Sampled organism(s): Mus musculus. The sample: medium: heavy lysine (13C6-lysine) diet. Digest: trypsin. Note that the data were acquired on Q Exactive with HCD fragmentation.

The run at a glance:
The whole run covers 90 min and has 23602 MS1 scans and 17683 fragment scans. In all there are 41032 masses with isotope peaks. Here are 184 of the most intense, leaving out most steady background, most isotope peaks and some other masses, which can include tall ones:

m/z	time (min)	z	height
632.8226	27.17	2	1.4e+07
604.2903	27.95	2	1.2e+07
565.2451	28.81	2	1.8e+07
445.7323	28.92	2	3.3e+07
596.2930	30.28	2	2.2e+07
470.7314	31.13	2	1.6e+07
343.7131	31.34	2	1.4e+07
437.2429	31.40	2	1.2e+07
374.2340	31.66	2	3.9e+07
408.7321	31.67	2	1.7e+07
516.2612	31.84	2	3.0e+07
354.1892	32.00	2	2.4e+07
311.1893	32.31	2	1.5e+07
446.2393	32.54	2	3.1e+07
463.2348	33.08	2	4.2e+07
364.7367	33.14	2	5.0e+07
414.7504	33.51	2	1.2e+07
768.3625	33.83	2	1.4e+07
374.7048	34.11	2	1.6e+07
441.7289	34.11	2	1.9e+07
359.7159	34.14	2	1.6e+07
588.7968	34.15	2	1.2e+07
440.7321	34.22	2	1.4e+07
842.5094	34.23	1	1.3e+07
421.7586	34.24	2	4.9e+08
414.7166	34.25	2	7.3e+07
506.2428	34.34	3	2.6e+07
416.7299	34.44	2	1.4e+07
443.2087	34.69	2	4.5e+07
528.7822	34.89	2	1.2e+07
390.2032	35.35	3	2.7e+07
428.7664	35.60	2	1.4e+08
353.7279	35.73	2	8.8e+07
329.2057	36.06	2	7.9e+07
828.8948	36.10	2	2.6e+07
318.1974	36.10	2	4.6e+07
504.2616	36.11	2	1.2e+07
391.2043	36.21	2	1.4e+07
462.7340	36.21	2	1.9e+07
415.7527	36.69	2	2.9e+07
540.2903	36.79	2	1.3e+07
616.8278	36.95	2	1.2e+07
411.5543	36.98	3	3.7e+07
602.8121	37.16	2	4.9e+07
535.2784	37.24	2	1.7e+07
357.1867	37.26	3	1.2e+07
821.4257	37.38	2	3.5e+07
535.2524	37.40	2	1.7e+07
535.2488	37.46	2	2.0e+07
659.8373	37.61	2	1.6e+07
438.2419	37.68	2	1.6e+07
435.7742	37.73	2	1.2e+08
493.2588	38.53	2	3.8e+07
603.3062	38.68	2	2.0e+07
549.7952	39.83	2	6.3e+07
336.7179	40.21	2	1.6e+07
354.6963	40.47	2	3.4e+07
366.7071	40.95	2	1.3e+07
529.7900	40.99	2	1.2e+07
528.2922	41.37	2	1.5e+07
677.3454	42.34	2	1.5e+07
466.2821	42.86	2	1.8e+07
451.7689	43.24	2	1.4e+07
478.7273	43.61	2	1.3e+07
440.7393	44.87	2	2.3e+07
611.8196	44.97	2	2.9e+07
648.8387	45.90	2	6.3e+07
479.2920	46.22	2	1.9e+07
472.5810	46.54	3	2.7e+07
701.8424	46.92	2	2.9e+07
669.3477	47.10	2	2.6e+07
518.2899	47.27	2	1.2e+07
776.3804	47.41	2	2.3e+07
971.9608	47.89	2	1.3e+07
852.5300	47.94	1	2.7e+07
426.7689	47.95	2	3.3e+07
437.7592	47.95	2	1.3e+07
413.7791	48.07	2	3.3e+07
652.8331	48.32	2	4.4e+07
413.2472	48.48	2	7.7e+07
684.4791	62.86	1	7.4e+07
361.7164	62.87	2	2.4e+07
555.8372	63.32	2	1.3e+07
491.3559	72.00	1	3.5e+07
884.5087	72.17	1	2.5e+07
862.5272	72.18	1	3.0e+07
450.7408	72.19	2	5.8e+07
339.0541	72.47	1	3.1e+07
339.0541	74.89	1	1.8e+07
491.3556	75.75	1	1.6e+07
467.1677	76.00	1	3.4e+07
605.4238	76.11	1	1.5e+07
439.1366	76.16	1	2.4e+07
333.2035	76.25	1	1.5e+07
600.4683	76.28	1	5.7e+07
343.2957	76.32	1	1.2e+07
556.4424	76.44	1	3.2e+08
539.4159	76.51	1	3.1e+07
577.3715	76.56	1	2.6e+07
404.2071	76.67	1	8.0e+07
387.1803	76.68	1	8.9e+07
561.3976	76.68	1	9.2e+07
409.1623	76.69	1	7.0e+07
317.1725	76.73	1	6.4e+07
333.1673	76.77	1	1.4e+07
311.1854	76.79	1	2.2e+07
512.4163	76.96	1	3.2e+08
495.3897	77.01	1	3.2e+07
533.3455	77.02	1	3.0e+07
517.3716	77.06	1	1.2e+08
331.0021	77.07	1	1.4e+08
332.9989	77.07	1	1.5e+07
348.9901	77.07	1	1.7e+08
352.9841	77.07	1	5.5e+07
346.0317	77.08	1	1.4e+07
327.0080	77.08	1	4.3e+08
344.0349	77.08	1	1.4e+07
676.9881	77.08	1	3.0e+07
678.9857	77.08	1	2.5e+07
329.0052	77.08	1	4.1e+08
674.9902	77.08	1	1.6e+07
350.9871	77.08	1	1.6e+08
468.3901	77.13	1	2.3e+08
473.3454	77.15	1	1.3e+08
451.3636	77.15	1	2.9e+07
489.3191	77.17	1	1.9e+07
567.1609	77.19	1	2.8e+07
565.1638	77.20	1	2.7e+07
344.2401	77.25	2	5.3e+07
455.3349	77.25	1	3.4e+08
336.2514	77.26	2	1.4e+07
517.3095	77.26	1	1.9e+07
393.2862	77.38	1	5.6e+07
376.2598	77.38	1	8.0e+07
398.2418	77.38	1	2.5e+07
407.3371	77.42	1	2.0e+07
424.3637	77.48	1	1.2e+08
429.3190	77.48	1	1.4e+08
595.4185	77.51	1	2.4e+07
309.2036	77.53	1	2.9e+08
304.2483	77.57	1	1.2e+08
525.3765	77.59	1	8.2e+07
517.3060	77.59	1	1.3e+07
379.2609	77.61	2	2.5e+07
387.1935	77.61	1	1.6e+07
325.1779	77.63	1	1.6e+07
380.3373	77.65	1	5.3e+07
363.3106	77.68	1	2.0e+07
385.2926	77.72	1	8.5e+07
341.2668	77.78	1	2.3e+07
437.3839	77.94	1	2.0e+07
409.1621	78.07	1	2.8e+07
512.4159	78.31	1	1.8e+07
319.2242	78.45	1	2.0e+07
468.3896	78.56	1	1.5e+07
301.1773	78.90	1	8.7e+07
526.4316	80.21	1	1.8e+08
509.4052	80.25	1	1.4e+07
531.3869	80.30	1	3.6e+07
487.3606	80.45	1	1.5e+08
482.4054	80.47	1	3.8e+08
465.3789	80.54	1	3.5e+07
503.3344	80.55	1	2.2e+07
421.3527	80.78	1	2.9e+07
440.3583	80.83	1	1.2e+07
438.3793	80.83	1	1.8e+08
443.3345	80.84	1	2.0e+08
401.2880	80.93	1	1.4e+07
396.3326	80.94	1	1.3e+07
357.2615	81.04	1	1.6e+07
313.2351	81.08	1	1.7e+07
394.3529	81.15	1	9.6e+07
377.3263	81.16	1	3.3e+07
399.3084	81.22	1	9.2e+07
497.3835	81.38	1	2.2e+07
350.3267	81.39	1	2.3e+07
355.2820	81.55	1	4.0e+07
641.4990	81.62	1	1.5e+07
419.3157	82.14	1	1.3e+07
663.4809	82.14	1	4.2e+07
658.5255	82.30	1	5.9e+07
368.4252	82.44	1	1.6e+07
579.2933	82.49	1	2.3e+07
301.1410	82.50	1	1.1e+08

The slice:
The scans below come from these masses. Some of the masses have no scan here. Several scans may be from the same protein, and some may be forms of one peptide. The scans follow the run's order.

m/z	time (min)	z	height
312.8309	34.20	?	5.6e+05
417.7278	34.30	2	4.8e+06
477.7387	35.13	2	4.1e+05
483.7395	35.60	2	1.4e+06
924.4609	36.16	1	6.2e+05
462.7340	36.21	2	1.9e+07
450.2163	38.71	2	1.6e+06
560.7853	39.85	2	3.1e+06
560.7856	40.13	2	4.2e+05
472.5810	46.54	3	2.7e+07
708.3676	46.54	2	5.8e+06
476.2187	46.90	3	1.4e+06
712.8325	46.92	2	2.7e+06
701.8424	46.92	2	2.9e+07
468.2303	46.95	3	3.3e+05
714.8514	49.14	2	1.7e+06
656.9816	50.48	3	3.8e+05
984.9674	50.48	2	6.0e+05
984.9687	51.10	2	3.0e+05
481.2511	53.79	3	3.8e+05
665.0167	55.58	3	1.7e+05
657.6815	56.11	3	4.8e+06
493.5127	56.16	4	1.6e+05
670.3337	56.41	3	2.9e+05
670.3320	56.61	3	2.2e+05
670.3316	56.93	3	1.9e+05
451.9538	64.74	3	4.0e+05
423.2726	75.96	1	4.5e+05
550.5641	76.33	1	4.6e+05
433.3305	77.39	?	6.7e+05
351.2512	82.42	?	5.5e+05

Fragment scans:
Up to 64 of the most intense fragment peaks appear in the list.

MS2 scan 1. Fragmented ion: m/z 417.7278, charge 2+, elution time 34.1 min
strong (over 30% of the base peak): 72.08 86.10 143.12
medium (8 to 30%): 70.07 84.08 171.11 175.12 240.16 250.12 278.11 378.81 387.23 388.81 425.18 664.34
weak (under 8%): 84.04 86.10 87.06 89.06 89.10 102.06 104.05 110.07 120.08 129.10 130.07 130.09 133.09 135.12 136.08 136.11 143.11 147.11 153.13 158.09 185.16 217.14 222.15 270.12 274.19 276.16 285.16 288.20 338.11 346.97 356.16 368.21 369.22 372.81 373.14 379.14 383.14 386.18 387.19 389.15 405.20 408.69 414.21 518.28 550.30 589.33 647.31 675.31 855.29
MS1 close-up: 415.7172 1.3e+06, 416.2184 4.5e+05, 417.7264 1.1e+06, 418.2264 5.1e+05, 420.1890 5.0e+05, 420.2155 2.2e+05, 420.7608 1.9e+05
Hits:
  AVNYFSK(+6) (0.99)
Ion assignments:
  143.12 a2
  72.08 immonium V
  664.34 y5
  171.11 b2
  387.23 y3
  240.16 y2
  278.11 int NY
  250.12 int NY-CO
  425.18 int NYF
  120.08 immonium F
  550.30 y4
  136.08 immonium Y
  647.31 y5-NH3
  135.12 y1-H2O
  153.13 y1
  87.06 immonium N
  222.15 y2-H2O
  369.22 y3-H2O
  136.11 y1-NH3
  285.16 b3

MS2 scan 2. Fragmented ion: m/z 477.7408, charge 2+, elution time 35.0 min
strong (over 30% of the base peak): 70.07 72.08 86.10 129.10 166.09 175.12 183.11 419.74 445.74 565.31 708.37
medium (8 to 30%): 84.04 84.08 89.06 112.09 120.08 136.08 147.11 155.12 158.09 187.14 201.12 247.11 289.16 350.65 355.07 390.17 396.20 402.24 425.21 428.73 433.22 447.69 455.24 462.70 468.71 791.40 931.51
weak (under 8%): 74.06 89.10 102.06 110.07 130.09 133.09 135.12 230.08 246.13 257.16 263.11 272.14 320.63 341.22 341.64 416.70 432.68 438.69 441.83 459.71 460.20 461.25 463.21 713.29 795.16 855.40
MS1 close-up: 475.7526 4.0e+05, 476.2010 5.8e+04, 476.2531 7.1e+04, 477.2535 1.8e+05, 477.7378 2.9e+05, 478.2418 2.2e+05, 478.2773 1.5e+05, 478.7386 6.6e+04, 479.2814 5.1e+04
Hits:
  VM(ox)E(me)YINR (0.90)
Ion assignments:
  72.08 immonium V
  708.37 y5
  175.12 y1
  86.10 immonium L/I
  565.31 y4
  445.74 precursor-CH4SO^2
  183.11 b2-CH4SO
  247.11 b2
  402.24 y3
  791.40 y6-CH4SO
  112.09 immonium R-NH3
  289.16 y2
  136.08 immonium Y
  390.17 b3
  158.09 y1-NH3
  272.14 y2-NH3
  855.40 y6

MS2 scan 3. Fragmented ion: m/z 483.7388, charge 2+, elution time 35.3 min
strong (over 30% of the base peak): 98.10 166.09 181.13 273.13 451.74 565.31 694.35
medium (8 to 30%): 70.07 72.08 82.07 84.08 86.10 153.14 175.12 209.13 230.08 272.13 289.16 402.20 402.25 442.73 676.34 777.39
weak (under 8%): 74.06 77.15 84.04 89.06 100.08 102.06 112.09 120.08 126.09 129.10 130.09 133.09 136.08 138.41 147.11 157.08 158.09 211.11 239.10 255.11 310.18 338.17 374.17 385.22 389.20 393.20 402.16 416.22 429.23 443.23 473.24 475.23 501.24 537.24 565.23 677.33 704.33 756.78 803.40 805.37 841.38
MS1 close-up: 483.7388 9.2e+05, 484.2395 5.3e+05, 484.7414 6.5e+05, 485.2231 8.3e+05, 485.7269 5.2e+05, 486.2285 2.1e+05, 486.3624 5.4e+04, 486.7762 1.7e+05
Relative to scan 2, this peptide measures about 12.00 Da heavier. Recurring here: scan 2's y1, y2, y3 and y4. Shifted by that mass: that scan's b3 to 402.16.
Hits:
  (+26)-VM(ox)EYINR (0.90)
Ion assignments:
  694.35 y5
  451.74 precursor-CH4SO^2
  98.10 a1
  565.31 y4
  273.13 b2
  175.12 y1
  86.10 immonium L/I
  72.08 immonium V
  402.25 y3
  209.13 b2-CH4SO
  289.16 y2
  777.39 y6-CH4SO
  676.34 y5-H2O
  272.13 y2-NH3
  338.17 b3-CH4SO
  677.33 y5-NH3
  136.08 immonium Y
  402.16 b3
  841.38 y6
  84.04 immonium E-H2O
  112.09 immonium R-NH3
  501.24 b4-CH4SO
  385.22 y3-NH3
  158.09 y1-NH3
  537.24 a4
  565.23 b4
  126.09 b1
  102.06 immonium E
  374.17 a3
  475.23 precursor-NH3^2

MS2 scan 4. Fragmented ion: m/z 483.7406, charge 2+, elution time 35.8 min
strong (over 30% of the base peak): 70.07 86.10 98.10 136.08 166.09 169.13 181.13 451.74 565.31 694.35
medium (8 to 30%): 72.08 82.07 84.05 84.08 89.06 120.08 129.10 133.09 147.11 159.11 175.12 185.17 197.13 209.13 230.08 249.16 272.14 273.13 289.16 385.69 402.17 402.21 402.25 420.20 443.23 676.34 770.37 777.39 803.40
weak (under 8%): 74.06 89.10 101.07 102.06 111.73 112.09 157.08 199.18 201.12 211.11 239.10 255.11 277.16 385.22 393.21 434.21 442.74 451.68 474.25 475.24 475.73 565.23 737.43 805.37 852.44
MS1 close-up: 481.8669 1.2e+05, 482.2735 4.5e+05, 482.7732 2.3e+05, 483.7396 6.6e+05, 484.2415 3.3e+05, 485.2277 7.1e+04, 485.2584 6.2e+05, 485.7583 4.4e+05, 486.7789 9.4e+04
Same precursor as scan 3. The peaks in common include that scan's b2, b3, b4, y1, y2, y3, y4 and y5.
Hits:
  (+26)-VM(ox)EYINR (0.90)
Ion assignments:
  694.35 y5
  451.74 precursor-CH4SO^2
  86.10 immonium L/I
  98.10 a1
  565.31 y4
  136.08 immonium Y
  72.08 immonium V
  175.12 y1
  402.25 y3
  273.13 b2
  209.13 b2-CH4SO
  289.16 y2
  249.16 int YI-CO
  272.14 y2-NH3
  676.34 y5-H2O
  402.17 b3
  777.39 y6-CH4SO
  84.05 immonium E-H2O
  565.23 b4
  112.09 immonium R-NH3
  385.22 y3-NH3
  102.06 immonium E
  277.16 int YI

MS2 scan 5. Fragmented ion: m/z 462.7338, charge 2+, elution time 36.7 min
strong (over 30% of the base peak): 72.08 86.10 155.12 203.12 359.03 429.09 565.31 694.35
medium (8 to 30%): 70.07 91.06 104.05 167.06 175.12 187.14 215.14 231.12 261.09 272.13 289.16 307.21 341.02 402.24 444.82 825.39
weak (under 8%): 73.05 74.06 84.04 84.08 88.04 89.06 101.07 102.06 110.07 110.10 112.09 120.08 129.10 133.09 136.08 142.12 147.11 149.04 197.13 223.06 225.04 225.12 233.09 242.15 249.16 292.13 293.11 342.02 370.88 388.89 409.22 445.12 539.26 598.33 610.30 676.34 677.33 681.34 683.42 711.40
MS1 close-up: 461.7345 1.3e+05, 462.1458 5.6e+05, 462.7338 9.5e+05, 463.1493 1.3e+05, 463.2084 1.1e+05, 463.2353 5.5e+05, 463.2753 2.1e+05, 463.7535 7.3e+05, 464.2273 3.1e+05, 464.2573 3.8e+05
Relative to scan 2, this peptide measures about 30.01 Da lighter. The peaks in common include scan 2's y1, y2, y3 and y4. Moved by the same mass: that scan's y6 to 825.39.
Hits:
  VMEYINR (0.99)
Ion assignments:
  203.12 a2
  694.35 y5
  72.08 immonium V
  86.10 immonium L/I
  565.31 y4
  825.39 y6
  175.12 y1
  231.12 b2
  104.05 immonium M
  402.24 y3
  272.13 y2-NH3
  289.16 y2
  261.09 int ME
  136.08 immonium Y
  233.09 int ME-CO
  676.34 y5-H2O
  84.04 immonium E-H2O
  102.06 immonium E
  112.09 immonium R-NH3
  293.11 int EY

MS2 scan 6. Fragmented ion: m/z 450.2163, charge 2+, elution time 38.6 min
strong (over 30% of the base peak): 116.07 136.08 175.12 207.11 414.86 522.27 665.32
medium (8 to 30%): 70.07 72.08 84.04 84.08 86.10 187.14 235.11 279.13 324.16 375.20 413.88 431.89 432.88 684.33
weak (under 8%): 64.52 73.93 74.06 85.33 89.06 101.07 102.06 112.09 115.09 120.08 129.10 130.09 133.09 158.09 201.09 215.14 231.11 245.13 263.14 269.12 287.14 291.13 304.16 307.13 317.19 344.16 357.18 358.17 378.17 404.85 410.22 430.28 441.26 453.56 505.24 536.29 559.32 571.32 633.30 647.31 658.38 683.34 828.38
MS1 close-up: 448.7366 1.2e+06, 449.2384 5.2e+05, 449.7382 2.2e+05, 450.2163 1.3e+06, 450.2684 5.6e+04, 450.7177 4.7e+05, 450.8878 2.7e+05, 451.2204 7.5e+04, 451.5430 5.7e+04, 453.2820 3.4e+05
Hits:
  AYE(me)FAER (0.90)
Ion assignments:
  207.11 a2
  136.08 immonium Y
  665.32 y5
  522.27 y4
  175.12 y1
  375.20 y3
  235.11 b2
  324.16 y5-H2O^2
  279.13 int YE(me)-CO
  84.04 immonium E-H2O
  304.16 y2
  358.17 y3-NH3
  378.17 b3
  647.31 y5-H2O
  201.09 int AE
  120.08 immonium F
  158.09 y1-NH3
  112.09 immonium R-NH3
  102.06 immonium E
  307.13 int YE(me)
  263.14 int E(me)F-CO
  287.14 y2-NH3
  828.38 y6
  291.13 int E(me)F
  505.24 y4-NH3

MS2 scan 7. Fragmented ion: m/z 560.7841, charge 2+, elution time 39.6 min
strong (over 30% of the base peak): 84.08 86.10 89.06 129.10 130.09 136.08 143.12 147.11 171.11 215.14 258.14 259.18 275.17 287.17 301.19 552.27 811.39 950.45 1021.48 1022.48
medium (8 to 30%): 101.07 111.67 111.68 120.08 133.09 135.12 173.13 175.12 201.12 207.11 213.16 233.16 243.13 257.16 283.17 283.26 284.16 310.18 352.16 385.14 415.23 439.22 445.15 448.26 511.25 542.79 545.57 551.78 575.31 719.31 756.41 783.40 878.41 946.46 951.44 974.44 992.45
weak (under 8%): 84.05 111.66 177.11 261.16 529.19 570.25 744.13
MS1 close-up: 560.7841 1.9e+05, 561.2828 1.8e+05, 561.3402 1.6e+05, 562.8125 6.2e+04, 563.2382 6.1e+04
Hits:
  VANVELYYK plus a sodium ion in place of a proton (+21.982 Da), site not determined (0.90)
Ion assignments:
  136.08 immonium Y
  86.10 immonium L/I
  84.08 immonium K-NH3
  147.11 y1
  143.12 a2
  950.45 y7
  129.10 y1-H2O
  130.09 y1-NH3
  552.27 precursor-NH3^2
  811.39 b7
  171.11 b2
  1022.48 y8 M+1
  1021.48 y8
  946.46 a8
  511.25 y8^2
  783.40 a7
  257.16 a3
  551.78 precursor-H2O^2
  974.44 b8
  310.18 y2

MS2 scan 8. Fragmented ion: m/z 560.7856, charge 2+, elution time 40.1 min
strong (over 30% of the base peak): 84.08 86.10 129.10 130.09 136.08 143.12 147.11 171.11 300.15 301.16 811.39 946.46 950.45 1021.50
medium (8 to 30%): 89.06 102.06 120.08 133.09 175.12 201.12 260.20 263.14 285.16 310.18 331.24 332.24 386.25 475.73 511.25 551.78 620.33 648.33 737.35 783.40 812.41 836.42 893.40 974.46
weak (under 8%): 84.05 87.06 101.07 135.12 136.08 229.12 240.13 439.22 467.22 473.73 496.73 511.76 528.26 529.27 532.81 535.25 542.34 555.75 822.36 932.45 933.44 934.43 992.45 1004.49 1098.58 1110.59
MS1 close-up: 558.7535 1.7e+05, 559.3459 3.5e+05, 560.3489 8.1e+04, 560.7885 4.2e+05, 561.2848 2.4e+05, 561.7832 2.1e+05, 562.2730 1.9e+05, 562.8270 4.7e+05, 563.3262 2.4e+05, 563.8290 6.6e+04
The same precursor as scan 7. Shared peaks include scan 7's b2, b7, b8, y1, y2, y7, y8 and y8^2.
Hits:
  VANVELYYK plus a sodium ion in place of a proton (+21.982 Da), site not determined (0.90)
Ion assignments:
  136.08 immonium Y
  147.11 y1
  143.12 a2
  84.08 immonium K-NH3
  86.10 immonium L/I
  1021.50 y8
  129.10 y1-H2O
  130.09 y1-NH3
  950.45 y7
  171.11 b2
  946.46 a8
  811.39 b7
  783.40 a7
  511.25 y8^2
  551.78 precursor-H2O^2
  737.35 y5
  310.18 y2
  648.33 b6
  285.16 b3
  836.42 y6
  620.33 a6
  974.46 b8
  475.73 y7^2
  87.06 immonium N
  535.25 b5
  467.22 y7-NH3^2
  933.44 y7-NH3
  932.45 y7-H2O

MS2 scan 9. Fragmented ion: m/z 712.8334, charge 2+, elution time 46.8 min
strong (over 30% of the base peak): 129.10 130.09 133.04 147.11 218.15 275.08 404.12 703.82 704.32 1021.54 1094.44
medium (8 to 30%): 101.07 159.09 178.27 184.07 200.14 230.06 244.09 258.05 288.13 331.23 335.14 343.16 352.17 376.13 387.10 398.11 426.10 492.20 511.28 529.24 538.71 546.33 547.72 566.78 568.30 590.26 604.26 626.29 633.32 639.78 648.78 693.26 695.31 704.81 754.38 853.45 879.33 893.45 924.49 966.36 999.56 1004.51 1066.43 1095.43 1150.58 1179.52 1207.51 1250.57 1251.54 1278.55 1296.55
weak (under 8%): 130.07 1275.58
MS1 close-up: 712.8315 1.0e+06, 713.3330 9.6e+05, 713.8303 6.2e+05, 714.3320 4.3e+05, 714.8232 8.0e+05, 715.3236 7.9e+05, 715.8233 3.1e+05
Hits: no peptide assigned

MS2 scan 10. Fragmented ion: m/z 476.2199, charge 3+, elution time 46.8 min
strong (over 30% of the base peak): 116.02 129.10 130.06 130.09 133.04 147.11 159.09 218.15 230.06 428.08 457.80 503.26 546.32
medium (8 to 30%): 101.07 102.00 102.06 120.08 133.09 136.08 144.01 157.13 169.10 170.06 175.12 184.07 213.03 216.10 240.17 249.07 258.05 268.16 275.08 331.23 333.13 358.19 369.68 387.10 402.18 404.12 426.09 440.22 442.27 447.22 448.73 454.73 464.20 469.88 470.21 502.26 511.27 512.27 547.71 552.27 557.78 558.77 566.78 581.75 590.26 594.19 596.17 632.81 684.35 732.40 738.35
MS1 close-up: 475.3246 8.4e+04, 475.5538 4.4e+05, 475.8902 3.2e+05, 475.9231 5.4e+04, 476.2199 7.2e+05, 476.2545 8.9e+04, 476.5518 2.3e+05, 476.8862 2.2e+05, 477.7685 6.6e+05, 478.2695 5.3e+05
Hits:
  C(cam)NEPAVWSQLAK with an aluminium ion in place of three protons (+23.958 Da) (unlocalised) (0.90)
Ion assignments:
  133.04 a1
  159.09 immonium W
  129.10 y1-H2O
  130.09 y1-NH3
  147.11 y1
  546.32 y5
  218.15 y2
  428.08 b3
  732.40 y6
  275.08 b2
  258.05 b2-NH3
  331.23 y3
  442.27 y4-NH3
  268.16 int PAV
  596.17 b5
  470.21 precursor-H2O^3
  101.07 immonium Q
  402.18 int WSQ
  358.19 y6-NH3^2

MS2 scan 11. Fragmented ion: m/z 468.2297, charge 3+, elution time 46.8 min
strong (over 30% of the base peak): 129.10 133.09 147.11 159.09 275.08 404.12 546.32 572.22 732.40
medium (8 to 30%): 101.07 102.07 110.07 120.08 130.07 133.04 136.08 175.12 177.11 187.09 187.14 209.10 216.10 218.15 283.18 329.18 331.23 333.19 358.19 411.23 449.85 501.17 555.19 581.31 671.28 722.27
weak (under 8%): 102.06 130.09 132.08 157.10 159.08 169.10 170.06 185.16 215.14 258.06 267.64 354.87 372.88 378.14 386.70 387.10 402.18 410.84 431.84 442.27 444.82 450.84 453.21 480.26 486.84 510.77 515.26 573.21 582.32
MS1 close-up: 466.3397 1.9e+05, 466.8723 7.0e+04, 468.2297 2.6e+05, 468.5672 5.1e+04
Relative to scan 10, this peptide measures about 23.97 Da lighter. The peaks in common include scan 10's b2, y1, y2, y3, y5 and y6.
Hits:
  C(cam)NEPAVWSQLAK (0.99)
Ion assignments:
  159.09 immonium W
  404.12 b3
  732.40 y6
  546.32 y5
  572.22 b5
  129.10 y1-H2O
  275.08 b2
  147.11 y1
  216.10 int SQ
  358.19 y6-NH3^2
  331.23 y3
  329.18 int SQL
  555.19 b5-NH3
  218.15 y2
  101.07 immonium Q
  501.17 b4
  671.28 b6
  133.04 a1
  130.09 y1-NH3
  402.18 int WSQ
  169.10 int PA
  102.06 immonium E
  515.26 int WSQL
  442.27 y4-NH3
  258.06 b2-NH3
  387.10 b3-NH3

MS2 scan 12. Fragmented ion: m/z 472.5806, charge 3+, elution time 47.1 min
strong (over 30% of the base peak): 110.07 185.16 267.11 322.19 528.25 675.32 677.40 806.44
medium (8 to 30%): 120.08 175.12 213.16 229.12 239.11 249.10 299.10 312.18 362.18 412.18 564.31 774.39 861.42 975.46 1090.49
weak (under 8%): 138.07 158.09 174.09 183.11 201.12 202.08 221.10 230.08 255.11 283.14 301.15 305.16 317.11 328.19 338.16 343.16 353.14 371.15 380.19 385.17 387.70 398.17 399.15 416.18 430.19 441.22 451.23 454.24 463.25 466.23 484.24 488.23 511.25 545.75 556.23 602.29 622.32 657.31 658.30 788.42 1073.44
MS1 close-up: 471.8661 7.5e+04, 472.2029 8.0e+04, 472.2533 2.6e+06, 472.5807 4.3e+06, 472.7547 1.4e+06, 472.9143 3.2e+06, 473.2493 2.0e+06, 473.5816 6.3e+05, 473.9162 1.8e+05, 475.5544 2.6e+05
Hits:
  IVLDNSVFSEHR (0.99)
Ion assignments:
  110.07 immonium H
  675.32 y5
  185.16 a2
  528.25 y4
  175.12 y1
  213.16 b2
  312.18 y2
  774.39 y6
  120.08 immonium F
  861.42 y7
  1090.49 y9
  229.12 int LD
  975.46 y8
  299.10 int DNS-H2O
  201.12 int LD-CO
  602.29 y10^2
  317.11 int DNS
  441.22 y3
  158.09 y1-NH3
  545.75 y9^2
  202.08 int NS
  430.19 int LDNS
  230.08 int DN
  343.16 int LDN
  301.15 int NSV
  338.16 y5^2
  657.31 y5-H2O
  658.30 y5-NH3
  328.19 int VLD
  387.70 y6^2
  283.14 int NSV-H2O
  488.23 y8^2
  174.09 int NS-CO
Likely also present: HELIEFR [z=2] - b2 267.11, y2 322.19, b3 380.19, y3 451.23, y4 564.31, b5 622.32, y5 677.40, y6 806.44

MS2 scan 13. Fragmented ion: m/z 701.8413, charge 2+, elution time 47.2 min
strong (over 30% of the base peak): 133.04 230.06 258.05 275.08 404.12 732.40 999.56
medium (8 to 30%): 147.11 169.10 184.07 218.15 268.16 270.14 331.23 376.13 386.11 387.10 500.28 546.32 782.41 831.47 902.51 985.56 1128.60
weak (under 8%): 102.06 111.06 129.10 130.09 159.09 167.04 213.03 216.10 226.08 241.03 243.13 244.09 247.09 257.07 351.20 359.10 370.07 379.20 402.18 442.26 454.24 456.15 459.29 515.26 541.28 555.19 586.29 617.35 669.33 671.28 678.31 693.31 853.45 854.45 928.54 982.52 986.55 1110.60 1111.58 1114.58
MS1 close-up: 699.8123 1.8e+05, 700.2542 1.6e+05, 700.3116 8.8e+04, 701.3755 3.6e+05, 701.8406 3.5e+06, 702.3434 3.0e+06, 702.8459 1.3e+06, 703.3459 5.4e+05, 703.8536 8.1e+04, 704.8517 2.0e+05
The same neutral mass as scan 11, at another charge and at about the same time. Shared peaks include scan 11's b2, b3, b6, y1, y2, y3, y5 and y6.
Hits:
  C(cam)NEPAVWSQLAK (0.99)
Ion assignments:
  999.56 y9
  275.08 b2
  404.12 b3
  732.40 y6
  133.04 a1
  258.05 b2-NH3
  546.32 y5
  387.10 b3-NH3
  831.47 y7
  902.51 y8
  1128.60 y10
  500.28 y9^2
  218.15 y2
  147.11 y1
  376.13 a3
  169.10 int PA
  268.16 int PAV
  386.11 b3-H2O
  331.23 y3
  459.29 y4
  257.07 b2-H2O
  555.19 b5-NH3
  454.24 int PAVW
  129.10 y1-H2O
  244.09 int NE
  1110.60 y10-H2O
  669.33 int PAVWSQ
  402.18 int WSQ
  216.10 int SQ
  515.26 int WSQL
  102.06 immonium E
  1111.58 y10-NH3
  159.09 immonium W
  442.26 y4-NH3
  671.28 b6
  541.28 int PAVWS
  130.09 y1-NH3
  226.08 int NE-H2O
  247.09 a2

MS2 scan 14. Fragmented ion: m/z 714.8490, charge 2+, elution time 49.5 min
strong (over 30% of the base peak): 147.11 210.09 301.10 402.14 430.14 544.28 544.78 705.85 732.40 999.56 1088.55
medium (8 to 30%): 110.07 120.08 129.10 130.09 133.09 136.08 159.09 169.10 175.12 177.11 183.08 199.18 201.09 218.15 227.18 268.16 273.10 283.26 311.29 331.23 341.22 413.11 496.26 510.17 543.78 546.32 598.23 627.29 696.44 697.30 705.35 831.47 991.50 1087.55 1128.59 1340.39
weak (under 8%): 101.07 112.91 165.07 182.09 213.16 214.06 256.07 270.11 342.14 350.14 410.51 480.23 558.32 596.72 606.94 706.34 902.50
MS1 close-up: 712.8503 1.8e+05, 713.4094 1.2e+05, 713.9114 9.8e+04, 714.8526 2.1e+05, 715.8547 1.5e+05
Compared with scan 13, this peptide measures about 26.02 Da heavier. The peaks in common include scan 13's y1, y2, y3, y5, y6, y7, y8 and y9. Shifted by that mass: scan 13's b2 to 301.10, b3 to 430.14, b6 to 697.30.
Hits:
  (+26)-C(cam)NEPAVWSQLAK (0.85)
Ion assignments:
  301.10 b2
  999.56 y9
  430.14 b3
  732.40 y6
  402.14 a3
  147.11 y1
  705.85 precursor-H2O^2
  546.32 y5
  159.09 immonium W
  697.30 b6
  129.10 y1-H2O
  413.11 b3-NH3
  273.10 a2
  218.15 y2
  831.47 y7
  268.16 int PAV
  130.09 y1-NH3
  169.10 int PA
  598.23 b5
  331.23 y3
  706.34 precursor-NH3^2
  902.50 y8
  101.07 immonium Q

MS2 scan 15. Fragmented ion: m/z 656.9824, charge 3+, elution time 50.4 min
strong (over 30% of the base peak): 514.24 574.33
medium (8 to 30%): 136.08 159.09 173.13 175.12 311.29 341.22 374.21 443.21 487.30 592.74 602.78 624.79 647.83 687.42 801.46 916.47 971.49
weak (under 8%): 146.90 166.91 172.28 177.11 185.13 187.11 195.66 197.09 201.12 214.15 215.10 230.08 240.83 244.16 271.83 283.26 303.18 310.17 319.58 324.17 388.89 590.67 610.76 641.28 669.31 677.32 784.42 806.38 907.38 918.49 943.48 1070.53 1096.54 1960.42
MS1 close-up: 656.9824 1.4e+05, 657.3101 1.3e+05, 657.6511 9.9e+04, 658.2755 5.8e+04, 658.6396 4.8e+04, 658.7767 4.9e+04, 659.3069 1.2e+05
Hits:
  (+26)-TSIDAYDNFDNISLAQR (0.90)
Ion assignments:
  574.33 y5
  514.24 b5
  443.21 b4
  175.12 y1
  916.47 y8
  487.30 y4
  801.46 y7
  374.21 y3
  136.08 immonium Y
  687.42 y6
  173.13 int SI-CO
  197.09 b2-H2O
  215.10 b2
  230.08 int DN
  187.11 a2
  677.32 b6
  201.12 int SI
  310.17 b3-H2O
  303.18 y2
  185.13 int LA

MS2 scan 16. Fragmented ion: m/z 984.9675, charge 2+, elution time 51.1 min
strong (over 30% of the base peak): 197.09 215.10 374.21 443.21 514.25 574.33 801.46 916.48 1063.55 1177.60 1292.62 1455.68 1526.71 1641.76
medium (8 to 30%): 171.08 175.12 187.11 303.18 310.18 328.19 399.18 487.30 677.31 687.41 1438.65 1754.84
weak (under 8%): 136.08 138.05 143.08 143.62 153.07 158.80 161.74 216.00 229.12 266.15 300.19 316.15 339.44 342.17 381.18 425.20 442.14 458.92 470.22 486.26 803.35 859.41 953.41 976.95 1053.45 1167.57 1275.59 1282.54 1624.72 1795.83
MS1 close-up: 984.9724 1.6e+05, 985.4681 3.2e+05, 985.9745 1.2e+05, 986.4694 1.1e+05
Same neutral mass as scan 15, in a different charge state. Shared peaks include scan 15's y1, y2, y3, y4, y5, y6, y7 and y8.
Hits:
  (+26)-TSIDAYDNFDNISLAQR (0.85)
Ion assignments:
  443.21 b4
  1292.62 y11
  574.33 y5
  1455.68 y12
  215.10 b2
  514.25 b5
  374.21 y3
  801.46 y7
  1177.60 y10
  916.48 y8
  1641.76 y14
  197.09 b2-H2O
  1526.71 y13
  1063.55 y9
  187.11 a2
  175.12 y1
  687.41 y6
  487.30 y4
  310.18 b3-H2O
  303.18 y2
  1438.65 y12-NH3
  328.19 b3
  677.31 b6
  1754.84 y15
  1275.59 y11-NH3
  425.20 b4-H2O
  316.15 int SID
  1624.72 y14-NH3
  1053.45 b9
  136.08 immonium Y
  300.19 a3
  229.12 int ID
  486.26 a5

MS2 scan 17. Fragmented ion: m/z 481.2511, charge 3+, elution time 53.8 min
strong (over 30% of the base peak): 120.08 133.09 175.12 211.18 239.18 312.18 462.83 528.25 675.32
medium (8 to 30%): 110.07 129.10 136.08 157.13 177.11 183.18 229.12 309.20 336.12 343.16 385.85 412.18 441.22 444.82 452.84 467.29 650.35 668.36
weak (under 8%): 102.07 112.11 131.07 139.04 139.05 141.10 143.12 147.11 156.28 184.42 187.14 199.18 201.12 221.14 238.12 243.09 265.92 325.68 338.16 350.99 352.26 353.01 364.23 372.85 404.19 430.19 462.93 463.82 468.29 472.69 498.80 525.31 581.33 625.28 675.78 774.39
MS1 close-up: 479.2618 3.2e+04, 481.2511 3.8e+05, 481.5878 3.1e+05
Relative to scan 12, this peptide measures about 26.01 Da heavier. Recurring here: scan 12's y1, y2, y3, y4, y5, y5^2 and y6. Moved by the same mass: scan 12's b2 to 239.18.
Hits:
  (+26)-IVLDNSVFSEHR (0.90)
Ion assignments:
  675.32 y5
  211.18 a2
  239.18 b2
  120.08 immonium F
  528.25 y4
  312.18 y2
  175.12 y1
  467.29 b4
  650.35 b6-H2O
  110.07 immonium H
  441.22 y3
  668.36 b6
  229.12 int LD
  343.16 int LDN
  430.19 int LDNS
  774.39 y6
  352.26 b3
  112.11 a1
  338.16 y5^2
  581.33 b5
  201.12 int LD-CO

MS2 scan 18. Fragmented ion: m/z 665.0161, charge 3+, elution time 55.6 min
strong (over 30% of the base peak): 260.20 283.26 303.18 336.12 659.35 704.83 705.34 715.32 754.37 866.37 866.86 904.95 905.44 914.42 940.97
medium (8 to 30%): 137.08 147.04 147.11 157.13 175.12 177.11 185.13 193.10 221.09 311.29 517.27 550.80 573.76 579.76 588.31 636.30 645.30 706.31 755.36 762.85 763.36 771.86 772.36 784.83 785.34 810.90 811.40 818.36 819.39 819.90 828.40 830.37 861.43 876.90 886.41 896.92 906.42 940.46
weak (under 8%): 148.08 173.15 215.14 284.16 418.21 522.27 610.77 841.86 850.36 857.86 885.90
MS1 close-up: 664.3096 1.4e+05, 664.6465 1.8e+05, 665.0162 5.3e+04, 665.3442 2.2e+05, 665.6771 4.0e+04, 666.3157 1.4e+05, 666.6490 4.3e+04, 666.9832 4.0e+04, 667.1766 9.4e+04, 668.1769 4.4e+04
Hits:
  LASTLVHLGEYQAAVDGAR plus a sodium ion in place of a proton (+21.982 Da), site not determined (0.90)
Ion assignments:
  905.44 y17^2 M+1
  904.95 y17^2
  303.18 y3
  754.37 y14^2
  704.83 y13^2
  659.35 y7
  940.97 y18^2 M+1
  811.40 y15^2 M+1
  157.13 a2
  185.13 b2
  517.27 y5
  810.90 y15^2
  940.46 y18^2
  861.43 y16^2
  175.12 y1
  588.31 y6
  579.76 y11^2
  636.30 y12^2
  418.21 y4
  522.27 b10^2

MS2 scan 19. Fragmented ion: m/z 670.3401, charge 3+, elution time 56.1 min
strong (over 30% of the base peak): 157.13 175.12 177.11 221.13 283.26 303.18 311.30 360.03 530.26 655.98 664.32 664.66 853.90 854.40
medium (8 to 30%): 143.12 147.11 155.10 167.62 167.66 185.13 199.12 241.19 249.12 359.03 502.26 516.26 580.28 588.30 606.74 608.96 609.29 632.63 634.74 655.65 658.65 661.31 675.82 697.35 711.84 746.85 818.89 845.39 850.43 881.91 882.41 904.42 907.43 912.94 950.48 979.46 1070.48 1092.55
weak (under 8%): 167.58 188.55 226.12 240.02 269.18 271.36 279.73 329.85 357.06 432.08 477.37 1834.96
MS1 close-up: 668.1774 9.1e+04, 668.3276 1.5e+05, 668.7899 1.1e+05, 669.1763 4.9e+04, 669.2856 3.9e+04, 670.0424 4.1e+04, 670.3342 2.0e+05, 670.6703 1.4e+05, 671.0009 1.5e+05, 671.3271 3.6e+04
Hits: unidentified

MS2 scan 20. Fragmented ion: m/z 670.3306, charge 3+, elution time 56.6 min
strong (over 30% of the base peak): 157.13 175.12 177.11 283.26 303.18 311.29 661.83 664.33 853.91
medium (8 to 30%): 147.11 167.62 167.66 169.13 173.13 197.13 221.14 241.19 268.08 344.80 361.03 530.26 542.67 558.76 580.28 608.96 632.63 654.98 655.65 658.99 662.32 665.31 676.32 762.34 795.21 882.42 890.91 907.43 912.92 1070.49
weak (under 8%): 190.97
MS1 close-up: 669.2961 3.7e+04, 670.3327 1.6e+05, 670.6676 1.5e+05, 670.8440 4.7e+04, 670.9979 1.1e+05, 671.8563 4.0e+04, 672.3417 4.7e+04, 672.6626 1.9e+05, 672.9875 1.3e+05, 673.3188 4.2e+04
Hits: unidentified

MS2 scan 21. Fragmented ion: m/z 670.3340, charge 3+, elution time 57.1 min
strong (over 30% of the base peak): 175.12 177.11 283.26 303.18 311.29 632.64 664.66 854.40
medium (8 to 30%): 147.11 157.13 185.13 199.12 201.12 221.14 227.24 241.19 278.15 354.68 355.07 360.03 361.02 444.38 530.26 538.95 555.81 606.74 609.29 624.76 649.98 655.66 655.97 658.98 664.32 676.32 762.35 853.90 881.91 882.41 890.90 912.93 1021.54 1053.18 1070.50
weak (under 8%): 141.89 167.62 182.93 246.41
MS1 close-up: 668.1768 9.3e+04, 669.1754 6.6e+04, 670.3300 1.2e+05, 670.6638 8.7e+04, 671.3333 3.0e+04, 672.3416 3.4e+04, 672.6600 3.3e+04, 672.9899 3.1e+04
Hits: unknown

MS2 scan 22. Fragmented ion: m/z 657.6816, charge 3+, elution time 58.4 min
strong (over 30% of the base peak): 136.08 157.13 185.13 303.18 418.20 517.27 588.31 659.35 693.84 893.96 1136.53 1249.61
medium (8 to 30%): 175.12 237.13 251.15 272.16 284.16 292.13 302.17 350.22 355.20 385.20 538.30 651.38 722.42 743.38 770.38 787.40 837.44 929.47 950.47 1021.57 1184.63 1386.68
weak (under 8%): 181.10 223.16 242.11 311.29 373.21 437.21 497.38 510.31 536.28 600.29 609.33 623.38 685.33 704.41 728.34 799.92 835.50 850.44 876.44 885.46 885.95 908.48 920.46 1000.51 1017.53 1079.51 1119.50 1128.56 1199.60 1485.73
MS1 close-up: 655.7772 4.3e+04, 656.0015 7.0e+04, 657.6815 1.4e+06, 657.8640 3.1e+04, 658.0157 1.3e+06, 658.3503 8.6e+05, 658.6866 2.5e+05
Relative to scan 18, the neutral mass is about 22.00 Da lighter. Recurring here: that scan's b2, y1, y3, y4, y5, y6 and y7. Moved by the same mass, divided by the ion's charge: scan 18's y13^2 to 693.84, y14^2 to 743.38, y15^2 to 799.92, y16^2 to 850.44, y17^2 to 893.96.
Hits:
  LASTLVHLGEYQAAVDGAR (0.99)
Ion assignments:
  659.35 y7
  303.18 y3
  157.13 a2
  588.31 y6
  1136.53 y11
  185.13 b2
  517.27 y5
  1249.61 y12
  418.20 y4
  693.84 y13^2
  136.08 immonium Y
  893.96 y17^2
  787.40 y8
  1386.68 y13
  1021.57 b10
  284.16 int STL-H2O
  929.47 y18^2
  950.47 y9
  251.15 int HL
  175.12 y1
  743.38 y14^2
  350.22 int LVH
  1184.63 b11
  722.42 b7
  355.20 b4-H2O
  292.13 int YQ
  385.20 y8-H2O^2
  302.17 int STL
  237.13 int VH
  770.38 y8-NH3
  272.16 b3
  685.33 y13-NH3^2
  437.21 int HLGE
  1119.50 y11-NH3
  223.16 int HL-CO
  835.50 b8
  1485.73 y14
  373.21 b4
  1079.51 y10
  850.44 y16^2
  799.92 y15^2
  704.41 b7-H2O
  920.46 y18-H2O^2

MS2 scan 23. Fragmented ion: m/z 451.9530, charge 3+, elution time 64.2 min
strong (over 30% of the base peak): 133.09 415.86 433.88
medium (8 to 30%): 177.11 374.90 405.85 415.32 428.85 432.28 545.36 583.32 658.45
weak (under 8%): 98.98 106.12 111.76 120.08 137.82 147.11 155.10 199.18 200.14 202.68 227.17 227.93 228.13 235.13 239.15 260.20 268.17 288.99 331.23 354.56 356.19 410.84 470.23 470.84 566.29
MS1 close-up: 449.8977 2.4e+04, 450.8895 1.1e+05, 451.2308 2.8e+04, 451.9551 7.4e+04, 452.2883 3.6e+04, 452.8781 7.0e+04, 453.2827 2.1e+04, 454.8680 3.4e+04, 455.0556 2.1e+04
Hits:
  NLQNLLILTAIK (0.99)
Ion assignments:
  658.45 y6
  545.36 y5
  583.32 b5
  432.28 y4
  566.29 b5-NH3
  470.23 b4
  147.11 y1
  228.13 b2
  331.23 y3
  356.19 b3
  260.20 y2
  200.14 a2

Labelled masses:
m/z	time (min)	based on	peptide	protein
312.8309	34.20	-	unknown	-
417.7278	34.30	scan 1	AVNYFSK(+6)	Cltc
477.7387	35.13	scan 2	VM(ox)E(me)YINR	Cltc
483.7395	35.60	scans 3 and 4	(+26)-VM(ox)EYINR	Cltc
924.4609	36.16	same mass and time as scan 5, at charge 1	VMEYINR	Cltc
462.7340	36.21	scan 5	VMEYINR	Cltc
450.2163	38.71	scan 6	AYE(me)FAER	Cltc
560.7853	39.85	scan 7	VANVELYYK with a sodium ion in place of a proton (+21.982 Da); the site is not settled	Cltc
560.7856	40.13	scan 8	VANVELYYK, carrying a sodium ion in place of a proton (+21.982 Da) at an undetermined site	Cltc
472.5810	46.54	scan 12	IVLDNSVFSEHR	Cltc
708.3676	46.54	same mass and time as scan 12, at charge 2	IVLDNSVFSEHR	Cltc
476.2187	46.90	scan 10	C(cam)NEPAVWSQLAK + an aluminium ion in place of three protons (+23.958 Da) (site open)	Cltc
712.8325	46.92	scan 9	unknown	-
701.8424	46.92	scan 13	C(cam)NEPAVWSQLAK	Cltc
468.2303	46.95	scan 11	C(cam)NEPAVWSQLAK	Cltc
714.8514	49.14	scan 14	(+26)-C(cam)NEPAVWSQLAK	Cltc
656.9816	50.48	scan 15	(+26)-TSIDAYDNFDNISLAQR	Cltc
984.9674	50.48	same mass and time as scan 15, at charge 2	(+26)-TSIDAYDNFDNISLAQR	Cltc
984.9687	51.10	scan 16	(+26)-TSIDAYDNFDNISLAQR	Cltc
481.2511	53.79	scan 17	(+26)-IVLDNSVFSEHR	Cltc
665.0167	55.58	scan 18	LASTLVHLGEYQAAVDGAR with a sodium ion in place of a proton (+21.982 Da); the site is not settled	Cltc
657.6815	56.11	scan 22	LASTLVHLGEYQAAVDGAR	Cltc
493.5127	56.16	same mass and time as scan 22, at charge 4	LASTLVHLGEYQAAVDGAR	Cltc
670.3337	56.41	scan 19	unknown	-
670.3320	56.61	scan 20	unknown	-
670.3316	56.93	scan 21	unknown	-
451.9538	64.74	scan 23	NLQNLLILTAIK	Cltc
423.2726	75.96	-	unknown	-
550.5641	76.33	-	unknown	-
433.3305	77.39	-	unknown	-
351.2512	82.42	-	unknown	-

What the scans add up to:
- Scans 1, 2, 3, 4, 5, 6, 7, 8, 10, 11, 12, 13, 14, 15, 16, 17, 18, 22 and 23: 9 peptides of Clathrin heavy chain 1 (Cltc, Q68FD5). These scans cover residues 1011-1034, 1040-1046, 1095-1113, 1227-1245, 1398-1406, 1435-1441 and 1482-1498 of its 1675 residues.